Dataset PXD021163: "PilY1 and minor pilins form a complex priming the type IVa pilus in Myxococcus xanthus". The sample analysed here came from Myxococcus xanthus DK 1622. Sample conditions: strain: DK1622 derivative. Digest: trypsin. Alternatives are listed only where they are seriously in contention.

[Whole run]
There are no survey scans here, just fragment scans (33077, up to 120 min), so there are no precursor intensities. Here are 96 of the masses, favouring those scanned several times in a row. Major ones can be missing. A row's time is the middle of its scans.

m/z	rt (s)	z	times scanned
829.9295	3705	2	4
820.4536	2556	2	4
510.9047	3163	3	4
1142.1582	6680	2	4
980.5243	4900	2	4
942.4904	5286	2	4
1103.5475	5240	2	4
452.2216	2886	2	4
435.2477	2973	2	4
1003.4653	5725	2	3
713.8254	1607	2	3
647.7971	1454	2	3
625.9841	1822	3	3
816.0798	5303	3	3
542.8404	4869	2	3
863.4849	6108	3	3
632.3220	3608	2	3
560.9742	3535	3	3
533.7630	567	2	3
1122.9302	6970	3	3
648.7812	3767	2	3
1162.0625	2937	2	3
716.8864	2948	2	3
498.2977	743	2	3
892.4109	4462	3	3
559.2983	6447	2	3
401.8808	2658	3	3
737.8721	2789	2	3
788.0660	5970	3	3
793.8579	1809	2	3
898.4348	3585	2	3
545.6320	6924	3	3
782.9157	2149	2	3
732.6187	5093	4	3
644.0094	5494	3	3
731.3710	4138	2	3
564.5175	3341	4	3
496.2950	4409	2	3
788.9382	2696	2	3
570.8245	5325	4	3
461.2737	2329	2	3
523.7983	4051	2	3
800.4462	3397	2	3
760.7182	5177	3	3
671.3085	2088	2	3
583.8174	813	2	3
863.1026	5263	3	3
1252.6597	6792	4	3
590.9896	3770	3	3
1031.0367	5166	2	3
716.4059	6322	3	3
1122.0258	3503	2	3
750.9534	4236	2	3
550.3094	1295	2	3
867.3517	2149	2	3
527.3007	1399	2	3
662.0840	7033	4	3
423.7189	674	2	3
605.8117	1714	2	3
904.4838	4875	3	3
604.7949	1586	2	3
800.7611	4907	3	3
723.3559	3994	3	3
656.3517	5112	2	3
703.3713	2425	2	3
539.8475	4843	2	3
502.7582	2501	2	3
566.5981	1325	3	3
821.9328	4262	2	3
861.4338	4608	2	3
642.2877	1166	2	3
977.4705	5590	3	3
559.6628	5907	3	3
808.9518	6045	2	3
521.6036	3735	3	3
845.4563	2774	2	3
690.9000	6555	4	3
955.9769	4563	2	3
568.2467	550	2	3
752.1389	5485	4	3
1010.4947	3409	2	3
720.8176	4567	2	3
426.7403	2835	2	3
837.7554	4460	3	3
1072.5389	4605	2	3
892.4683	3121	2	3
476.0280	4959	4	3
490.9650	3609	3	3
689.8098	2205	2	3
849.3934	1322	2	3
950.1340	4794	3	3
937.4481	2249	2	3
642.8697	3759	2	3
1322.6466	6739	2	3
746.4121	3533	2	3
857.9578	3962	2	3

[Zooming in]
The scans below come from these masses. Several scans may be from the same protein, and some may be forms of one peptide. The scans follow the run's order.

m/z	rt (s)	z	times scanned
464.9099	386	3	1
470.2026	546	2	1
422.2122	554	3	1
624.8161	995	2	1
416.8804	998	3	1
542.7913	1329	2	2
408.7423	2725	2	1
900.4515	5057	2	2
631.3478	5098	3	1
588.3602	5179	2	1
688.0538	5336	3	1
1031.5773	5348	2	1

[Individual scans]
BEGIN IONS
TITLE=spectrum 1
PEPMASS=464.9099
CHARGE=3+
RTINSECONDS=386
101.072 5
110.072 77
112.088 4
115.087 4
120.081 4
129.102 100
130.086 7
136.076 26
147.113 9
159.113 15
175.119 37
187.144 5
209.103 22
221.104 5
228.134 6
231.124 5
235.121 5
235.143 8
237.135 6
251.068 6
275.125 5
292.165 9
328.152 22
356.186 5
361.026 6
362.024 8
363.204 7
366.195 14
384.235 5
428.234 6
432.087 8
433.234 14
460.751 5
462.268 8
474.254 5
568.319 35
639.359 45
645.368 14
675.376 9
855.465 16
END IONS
Best match: KHAHPM[Oxidation]NVSSLR
Est. probability: 90%
Source protein: Uncharacterized protein (MXAN_4413, Q1D439)
Assigned peaks: 110.072 -> immonium H, 112.088 -> immonium R-NH3, 175.119 -> y1, 462.268 -> y4, 474.254 -> b4, 675.376 -> y6, 855.465 -> y8-CH4SO

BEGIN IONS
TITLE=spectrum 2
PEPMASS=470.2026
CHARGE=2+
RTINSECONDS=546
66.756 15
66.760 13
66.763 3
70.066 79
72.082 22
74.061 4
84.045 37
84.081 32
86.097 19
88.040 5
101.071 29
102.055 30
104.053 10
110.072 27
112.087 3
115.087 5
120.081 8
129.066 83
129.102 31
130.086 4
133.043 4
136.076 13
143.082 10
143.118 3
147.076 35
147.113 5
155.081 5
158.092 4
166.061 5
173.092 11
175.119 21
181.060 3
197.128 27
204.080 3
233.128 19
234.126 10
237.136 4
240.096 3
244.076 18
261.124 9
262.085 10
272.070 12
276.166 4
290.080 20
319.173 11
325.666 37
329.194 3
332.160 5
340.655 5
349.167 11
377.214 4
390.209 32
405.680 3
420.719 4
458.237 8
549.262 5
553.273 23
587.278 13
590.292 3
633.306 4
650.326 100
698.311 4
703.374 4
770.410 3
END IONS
Best match: EC[Carbamidomethyl]PYAGSR
Est. probability: 99%
Source protein: Uncharacterized protein (MXAN_4413, Q1D439)
Assigned peaks: 70.066 -> immonium P, 84.045 -> immonium E-H2O, 102.055 -> a1, 112.087 -> immonium R-NH3, 133.043 -> immonium C(cam), 136.076 -> immonium Y, 158.092 -> y1-NH3, 175.119 -> y1, 262.085 -> a2, 272.070 -> b2-H2O, 290.080 -> b2, 319.173 -> y3, 325.666 -> y6^2+, 332.160 -> internal PYA, 390.209 -> y4, 405.680 -> y7^2+, 553.273 -> y5, 650.326 -> y6

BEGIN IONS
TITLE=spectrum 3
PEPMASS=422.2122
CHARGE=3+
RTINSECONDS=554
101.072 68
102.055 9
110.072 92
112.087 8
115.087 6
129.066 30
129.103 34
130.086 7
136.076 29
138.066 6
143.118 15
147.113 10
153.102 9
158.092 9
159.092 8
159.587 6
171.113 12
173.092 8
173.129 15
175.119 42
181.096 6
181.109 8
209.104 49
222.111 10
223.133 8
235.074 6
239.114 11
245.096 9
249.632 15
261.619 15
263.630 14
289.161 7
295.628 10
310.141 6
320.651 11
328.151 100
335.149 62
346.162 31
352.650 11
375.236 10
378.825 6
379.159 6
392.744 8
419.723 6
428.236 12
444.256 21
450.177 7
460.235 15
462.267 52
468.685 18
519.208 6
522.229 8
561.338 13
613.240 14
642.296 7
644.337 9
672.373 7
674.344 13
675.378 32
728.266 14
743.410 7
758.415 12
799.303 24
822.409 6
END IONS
Compared with scan 1, this peptide measures about 128.09 Da lighter. Recurring here: that scan's y1, y4 and y6. Moved by the same mass: scan 1's b4 to 346.162 (b3 here).
Best match: HAHPM[Oxidation]NVSSLR
Est. probability: 99%
Source protein: Uncharacterized protein (MXAN_4413, Q1D439)
Assigned peaks: 110.072 -> immonium H, 112.087 -> immonium R-NH3, 158.092 -> y1-NH3, 175.119 -> y1, 181.109 -> a2, 209.104 -> b2, 222.111 -> b4^2+, 245.096 -> internal PM[Oxidation], 295.628 -> b5^2+, 328.151 -> b3-H2O, 346.162 -> b3, 352.650 -> b6^2+, 375.236 -> y3, 428.236 -> y8-CH4SO^2+, 444.256 -> y4-H2O, 460.235 -> y8^2+, 462.267 -> y4, 561.338 -> y5, 675.378 -> y6, 758.415 -> y7-CH4SO, 822.409 -> y7

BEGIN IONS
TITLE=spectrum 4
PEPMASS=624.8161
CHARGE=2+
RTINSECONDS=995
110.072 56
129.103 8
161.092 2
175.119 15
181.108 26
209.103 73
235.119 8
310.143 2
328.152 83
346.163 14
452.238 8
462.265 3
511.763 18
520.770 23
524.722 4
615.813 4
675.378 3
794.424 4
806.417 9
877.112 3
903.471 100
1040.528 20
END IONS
Compared with scan 3, this peptide measures about 16.00 Da lighter. Recurring here: scan 3's b2, b3, y1, y4 and y6. Moved by the same mass, divided by the ion's charge: that scan's y7 to 806.417, y8^2+ to 452.238.
Best match: HAHPMNVSSLR
Est. probability: 99%
Source protein: Uncharacterized protein (MXAN_4413, Q1D439)
Assigned peaks: 110.072 -> immonium H, 175.119 -> y1, 181.108 -> a2, 209.103 -> b2, 235.119 -> internal HP, 328.152 -> b3-H2O, 346.163 -> b3, 452.238 -> y8^2+, 462.265 -> y4, 511.763 -> y9-H2O^2+, 520.770 -> y9^2+, 615.813 -> precursor-H2O^2+, 675.378 -> y6, 806.417 -> y7, 903.471 -> y8, 1040.528 -> y9

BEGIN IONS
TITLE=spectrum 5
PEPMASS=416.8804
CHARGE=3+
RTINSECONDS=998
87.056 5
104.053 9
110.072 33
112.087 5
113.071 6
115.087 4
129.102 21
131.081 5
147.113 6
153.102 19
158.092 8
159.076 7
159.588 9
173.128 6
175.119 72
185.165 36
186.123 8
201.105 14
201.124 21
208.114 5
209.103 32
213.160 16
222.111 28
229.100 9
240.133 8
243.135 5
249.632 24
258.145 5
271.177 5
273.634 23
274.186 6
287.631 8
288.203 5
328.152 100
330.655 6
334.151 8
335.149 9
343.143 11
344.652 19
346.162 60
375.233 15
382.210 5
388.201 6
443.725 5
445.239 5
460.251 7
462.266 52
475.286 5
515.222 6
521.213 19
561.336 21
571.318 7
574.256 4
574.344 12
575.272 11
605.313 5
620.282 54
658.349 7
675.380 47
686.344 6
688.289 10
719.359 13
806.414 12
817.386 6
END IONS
The same neutral mass as scan 4, at another charge and at about the same time. Recurring here: that scan's b2, b3, y1, y4, y6 and y7.
Best match: HAHPMNVSSLR
Est. probability: 99%
Source protein: Uncharacterized protein (MXAN_4413, Q1D439)
Assigned peaks: 87.056 -> immonium N, 104.053 -> immonium M, 110.072 -> immonium H, 112.087 -> immonium R-NH3, 158.092 -> y1-NH3, 173.128 -> internal SL-CO, 175.119 -> y1, 201.105 -> internal PM-CO, 201.124 -> internal SL, 209.103 -> b2, 222.111 -> b4^2+, 229.100 -> internal PM, 271.177 -> y2-NH3, 287.631 -> b5^2+, 288.203 -> y2, 328.152 -> b3-H2O, 343.143 -> internal PMN, 344.652 -> b6^2+, 346.162 -> b3, 375.233 -> y3, 443.725 -> y8-NH3^2+, 445.239 -> y4-NH3, 462.266 -> y4, 561.336 -> y5, 574.256 -> b5, 658.349 -> y6-NH3, 675.380 -> y6, 806.414 -> y7

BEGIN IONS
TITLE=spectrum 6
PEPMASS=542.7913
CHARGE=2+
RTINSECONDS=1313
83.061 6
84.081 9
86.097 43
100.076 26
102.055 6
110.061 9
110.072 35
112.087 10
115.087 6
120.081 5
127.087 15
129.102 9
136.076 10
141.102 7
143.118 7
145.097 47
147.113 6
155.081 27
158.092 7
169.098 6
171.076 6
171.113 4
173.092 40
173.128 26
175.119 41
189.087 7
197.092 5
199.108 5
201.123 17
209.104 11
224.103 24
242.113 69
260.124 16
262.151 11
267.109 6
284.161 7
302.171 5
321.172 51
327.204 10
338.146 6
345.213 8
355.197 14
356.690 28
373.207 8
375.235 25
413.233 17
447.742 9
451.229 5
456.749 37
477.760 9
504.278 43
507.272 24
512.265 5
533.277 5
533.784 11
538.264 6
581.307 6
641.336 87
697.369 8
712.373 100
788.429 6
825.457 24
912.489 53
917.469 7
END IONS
Best match: ATSLAHELSR
Est. probability: 99%
Source protein: Uncharacterized protein (MXAN_4413, Q1D439)
Assigned peaks: 86.097 -> immonium L/I, 102.055 -> immonium E, 110.072 -> immonium H, 112.087 -> immonium R-NH3, 145.097 -> a2, 155.081 -> b2-H2O, 158.092 -> y1-NH3, 171.076 -> internal TS-H2O, 173.092 -> b2, 173.128 -> internal SL-CO, 175.119 -> y1, 189.087 -> internal TS, 201.123 -> internal SL, 209.104 -> internal AH, 242.113 -> b3-H2O, 260.124 -> b3, 262.151 -> y2, 267.109 -> internal HE, 284.161 -> internal TSL-H2O, 302.171 -> internal TSL, 321.172 -> y5^2+, 338.146 -> internal AHE, 345.213 -> a4, 355.197 -> b4-H2O, 356.690 -> y6^2+, 373.207 -> b4, 375.235 -> y3, 413.233 -> y7^2+, 447.742 -> y8-H2O^2+, 451.229 -> internal LAHE, 456.749 -> y8^2+, 504.278 -> y4, 507.272 -> y9^2+, 533.784 -> precursor-H2O^2+, 581.307 -> b6, 641.336 -> y5, 712.373 -> y6, 825.457 -> y7, 912.489 -> y8

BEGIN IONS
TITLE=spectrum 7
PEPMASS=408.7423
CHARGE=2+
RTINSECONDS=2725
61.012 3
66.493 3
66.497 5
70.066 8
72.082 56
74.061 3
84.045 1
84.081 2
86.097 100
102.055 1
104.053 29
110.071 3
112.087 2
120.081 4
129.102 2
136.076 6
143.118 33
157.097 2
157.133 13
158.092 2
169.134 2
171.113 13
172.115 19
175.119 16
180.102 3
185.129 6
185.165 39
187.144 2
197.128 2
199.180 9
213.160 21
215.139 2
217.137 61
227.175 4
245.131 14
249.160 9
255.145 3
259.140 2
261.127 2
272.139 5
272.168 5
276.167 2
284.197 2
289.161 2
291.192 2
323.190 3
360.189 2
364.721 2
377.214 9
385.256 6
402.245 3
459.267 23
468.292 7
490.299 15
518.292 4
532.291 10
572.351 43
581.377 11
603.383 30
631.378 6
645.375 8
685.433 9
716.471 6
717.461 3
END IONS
Best match: MLLGINR
Est. probability: 99%
Source protein: Uncharacterized protein (MXAN_4413, Q1D439)
Assigned peaks: 86.097 -> immonium L/I, 104.053 -> immonium M, 112.087 -> immonium R-NH3, 143.118 -> internal LG-CO, 158.092 -> y1-NH3, 171.113 -> internal LG, 175.119 -> y1, 199.180 -> internal LL-CO, 217.137 -> a2, 227.175 -> internal LL, 245.131 -> b2, 284.197 -> internal LLG, 289.161 -> y2, 402.245 -> y3, 459.267 -> y4, 572.351 -> y5, 685.433 -> y6
Probable second peptide in the scan: VLLLTTR (2+, m/z 408.27): 213.160 -> b2, 276.167 -> y2, 377.214 -> y3, 490.299 -> y4, 603.383 -> y5, 716.471 -> y6

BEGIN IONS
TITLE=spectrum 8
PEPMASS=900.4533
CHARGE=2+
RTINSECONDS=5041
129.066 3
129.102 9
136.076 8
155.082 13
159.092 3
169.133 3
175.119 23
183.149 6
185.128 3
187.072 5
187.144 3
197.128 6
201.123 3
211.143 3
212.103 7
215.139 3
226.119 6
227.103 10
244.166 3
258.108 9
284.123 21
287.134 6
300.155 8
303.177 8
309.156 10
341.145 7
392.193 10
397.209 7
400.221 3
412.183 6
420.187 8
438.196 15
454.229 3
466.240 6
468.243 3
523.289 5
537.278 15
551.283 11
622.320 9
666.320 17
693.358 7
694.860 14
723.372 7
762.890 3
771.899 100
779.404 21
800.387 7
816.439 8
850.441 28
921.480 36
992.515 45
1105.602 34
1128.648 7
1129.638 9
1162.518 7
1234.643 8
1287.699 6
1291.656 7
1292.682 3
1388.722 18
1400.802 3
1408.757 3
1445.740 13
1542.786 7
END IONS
Best match: AGEPGPGELAAALEAYQR
Est. probability: 99%
Source protein: Uncharacterized protein (MXAN_4413, Q1D439)
Assigned peaks: 129.066 -> b2, 136.076 -> immonium Y, 155.082 -> internal PG, 175.119 -> y1, 185.128 -> internal LA, 187.072 -> internal GE, 212.103 -> internal GPG, 227.103 -> internal EP, 258.108 -> b3, 284.123 -> internal GEP, 300.155 -> internal GEL, 303.177 -> y2, 309.156 -> internal PGPG, 341.145 -> internal GEPG, 397.209 -> internal PGEL, 412.183 -> b5, 438.196 -> internal PGPGE, 466.240 -> y3, 468.243 -> internal PGELA, 537.278 -> y4, 551.283 -> internal PGPGEL, 666.320 -> y5, 694.860 -> y13^2+, 723.372 -> y14^2+, 762.890 -> y15-H2O^2+, 771.899 -> y15^2+, 779.404 -> y6, 850.441 -> y7, 921.480 -> y8, 992.515 -> y9, 1105.602 -> y10, 1234.643 -> y11, 1291.656 -> y12, 1388.722 -> y13, 1445.740 -> y14, 1542.786 -> y15

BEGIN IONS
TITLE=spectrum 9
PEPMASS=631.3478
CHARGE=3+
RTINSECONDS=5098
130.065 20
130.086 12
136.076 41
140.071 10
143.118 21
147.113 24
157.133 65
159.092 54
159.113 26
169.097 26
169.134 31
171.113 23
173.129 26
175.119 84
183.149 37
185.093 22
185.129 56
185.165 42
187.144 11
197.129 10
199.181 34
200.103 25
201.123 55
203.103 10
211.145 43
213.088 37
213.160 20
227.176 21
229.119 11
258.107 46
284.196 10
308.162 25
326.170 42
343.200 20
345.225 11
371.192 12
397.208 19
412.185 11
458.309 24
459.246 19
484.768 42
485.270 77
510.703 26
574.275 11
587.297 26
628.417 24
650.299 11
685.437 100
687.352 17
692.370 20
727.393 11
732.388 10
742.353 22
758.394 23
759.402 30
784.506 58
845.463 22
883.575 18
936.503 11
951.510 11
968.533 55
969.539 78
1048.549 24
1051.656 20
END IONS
Best match: QFNQHWPAVVGGLAVLR
Est. probability: 90%
Source protein: Uncharacterized protein (MXAN_4413, Q1D439)
Assigned peaks: 159.092 -> immonium W, 175.119 -> y1, 284.196 -> internal LAV, 412.185 -> b6-H2O^2+, 458.309 -> y4, 628.417 -> y6, 685.437 -> y7, 784.506 -> y8, 883.575 -> y9, 1051.656 -> y11

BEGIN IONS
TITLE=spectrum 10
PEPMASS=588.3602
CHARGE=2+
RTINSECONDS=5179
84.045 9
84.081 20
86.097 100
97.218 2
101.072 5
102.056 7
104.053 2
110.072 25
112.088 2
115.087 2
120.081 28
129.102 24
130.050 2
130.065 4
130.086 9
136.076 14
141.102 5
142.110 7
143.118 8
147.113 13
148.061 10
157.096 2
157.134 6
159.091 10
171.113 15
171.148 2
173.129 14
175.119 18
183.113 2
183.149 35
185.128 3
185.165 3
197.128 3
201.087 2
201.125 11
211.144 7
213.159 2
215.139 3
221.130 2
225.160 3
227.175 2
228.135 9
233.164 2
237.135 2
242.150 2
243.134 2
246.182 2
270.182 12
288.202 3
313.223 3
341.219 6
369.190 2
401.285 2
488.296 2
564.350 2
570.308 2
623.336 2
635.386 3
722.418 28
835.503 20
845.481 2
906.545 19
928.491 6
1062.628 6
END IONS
Best match: LGVALSAYLLR
Est. probability: 99%
Source protein: Uncharacterized protein (MXAN_4413, Q1D439)
Assigned peaks: 86.097 -> immonium L/I, 112.088 -> immonium R-NH3, 129.102 -> internal GV-CO, 136.076 -> immonium Y, 143.118 -> a2, 157.096 -> internal GV, 157.134 -> internal AL-CO, 171.113 -> b2, 173.129 -> internal LS-CO, 175.119 -> y1, 183.113 -> internal LS-H2O, 185.128 -> internal AL, 201.125 -> internal LS, 227.175 -> internal LL, 228.135 -> internal GVA, 270.182 -> b3, 288.202 -> y2, 313.223 -> a4, 341.219 -> b4, 401.285 -> y3, 564.350 -> y4, 635.386 -> y5, 722.418 -> y6, 835.503 -> y7, 906.545 -> y8, 1062.628 -> y10

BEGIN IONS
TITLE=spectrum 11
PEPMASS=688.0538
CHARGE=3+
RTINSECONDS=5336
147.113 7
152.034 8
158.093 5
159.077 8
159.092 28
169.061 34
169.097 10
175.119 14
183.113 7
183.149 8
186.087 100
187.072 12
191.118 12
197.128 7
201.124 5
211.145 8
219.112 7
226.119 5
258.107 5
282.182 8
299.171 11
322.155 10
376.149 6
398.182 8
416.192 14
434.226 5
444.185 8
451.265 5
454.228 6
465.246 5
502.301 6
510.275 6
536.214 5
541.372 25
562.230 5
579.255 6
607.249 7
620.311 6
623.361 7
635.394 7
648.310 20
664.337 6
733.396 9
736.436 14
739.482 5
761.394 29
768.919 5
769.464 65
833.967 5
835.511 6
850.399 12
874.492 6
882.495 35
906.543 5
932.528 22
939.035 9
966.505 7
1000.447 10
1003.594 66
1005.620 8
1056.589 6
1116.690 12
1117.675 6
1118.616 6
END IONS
Best match: GQLPLQDGHLPAVTAILYR
Est. probability: 99%
Source protein: Uncharacterized protein (MXAN_4413, Q1D439)
Assigned peaks: 158.093 -> a2, 169.061 -> b2-NH3, 169.097 -> internal PA, 175.119 -> y1, 183.113 -> internal VT-H2O, 183.149 -> internal LP-CO, 186.087 -> b2, 201.124 -> internal VT, 211.145 -> internal LP, 282.182 -> internal LPA, 299.171 -> b3, 451.265 -> y3, 454.228 -> internal PLQD, 502.301 -> y9^2+, 635.394 -> y5, 648.310 -> internal PLQDGH, 736.436 -> y6, 768.919 -> y14-NH3^2+, 833.967 -> y15^2+, 835.511 -> y7, 882.495 -> y16^2+, 906.543 -> y8, 939.035 -> y17^2+, 1003.594 -> y9
Probable second peptide in the scan: ADAWYPMPALLK (2+, m/z 688.36): 147.113 -> y1, 187.072 -> b2, 258.107 -> b3, 444.185 -> b4, 541.372 -> y5, 607.249 -> b5, 769.464 -> y7, 932.528 -> y8

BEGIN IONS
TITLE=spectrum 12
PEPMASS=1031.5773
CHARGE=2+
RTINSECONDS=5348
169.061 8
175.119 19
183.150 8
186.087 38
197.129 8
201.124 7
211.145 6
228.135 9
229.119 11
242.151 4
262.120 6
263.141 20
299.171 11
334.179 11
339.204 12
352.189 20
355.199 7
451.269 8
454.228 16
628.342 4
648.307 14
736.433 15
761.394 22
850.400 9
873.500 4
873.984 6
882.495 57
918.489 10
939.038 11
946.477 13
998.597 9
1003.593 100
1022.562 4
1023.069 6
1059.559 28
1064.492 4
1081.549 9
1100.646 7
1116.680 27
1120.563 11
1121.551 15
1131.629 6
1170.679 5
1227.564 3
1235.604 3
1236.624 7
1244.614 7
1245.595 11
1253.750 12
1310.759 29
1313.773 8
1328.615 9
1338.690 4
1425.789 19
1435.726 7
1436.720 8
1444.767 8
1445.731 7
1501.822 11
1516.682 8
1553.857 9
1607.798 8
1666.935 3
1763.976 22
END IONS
The same neutral mass as scan 11, at another charge and at about the same time. Recurring here: scan 11's b2, b3, y1, y3, y6, y9, y16^2+ and y17^2+.
Best match: GQLPLQDGHLPAVTAILYR
Est. probability: 99%
Source protein: Uncharacterized protein (MXAN_4413, Q1D439)
Assigned peaks: 169.061 -> b2-NH3, 175.119 -> y1, 183.150 -> internal LP-CO, 186.087 -> b2, 201.124 -> internal VT, 211.145 -> internal LP, 242.151 -> internal QL, 299.171 -> b3, 339.204 -> internal QLP, 451.269 -> y3, 454.228 -> internal PLQD, 648.307 -> internal PLQDGH, 736.433 -> y6, 873.984 -> y16-NH3^2+, 882.495 -> y16^2+, 939.038 -> y17^2+, 946.477 -> b9, 1003.593 -> y9, 1022.562 -> precursor-H2O^2+, 1023.069 -> precursor-NH3^2+, 1059.559 -> b10, 1116.680 -> y10, 1253.750 -> y11, 1310.759 -> y12, 1425.789 -> y13, 1553.857 -> y14, 1666.935 -> y15, 1763.976 -> y16

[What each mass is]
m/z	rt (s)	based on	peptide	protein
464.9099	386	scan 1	KHAHPM[Oxidation]NVSSLR	Uncharacterized protein (Q1D439)
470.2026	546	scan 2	EC[Carbamidomethyl]PYAGSR	Uncharacterized protein (Q1D439)
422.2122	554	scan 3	HAHPM[Oxidation]NVSSLR	Uncharacterized protein (Q1D439)
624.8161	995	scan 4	HAHPMNVSSLR	Uncharacterized protein (Q1D439)
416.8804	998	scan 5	HAHPMNVSSLR	Uncharacterized protein (Q1D439)
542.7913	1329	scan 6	ATSLAHELSR	Uncharacterized protein (Q1D439)
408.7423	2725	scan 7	MLLGINR	Uncharacterized protein (Q1D439)
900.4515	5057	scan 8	AGEPGPGELAAALEAYQR	Uncharacterized protein (Q1D439)
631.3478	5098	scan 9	QFNQHWPAVVGGLAVLR	Uncharacterized protein (Q1D439)
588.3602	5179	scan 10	LGVALSAYLLR	Uncharacterized protein (Q1D439)
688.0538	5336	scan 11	GQLPLQDGHLPAVTAILYR	Uncharacterized protein (Q1D439)
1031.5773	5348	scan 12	GQLPLQDGHLPAVTAILYR	Uncharacterized protein (Q1D439)

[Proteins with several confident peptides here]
- Scans 1, 2, 3, 4, 5, 6, 7, 8, 9, 10, 11 and 12: 9 peptides of Uncharacterized protein (MXAN_4413, Q1D439). These scans cover residues 68-75, 77-105, 131-141, 143-168, 268-277 and 284-301 of its 466 residues.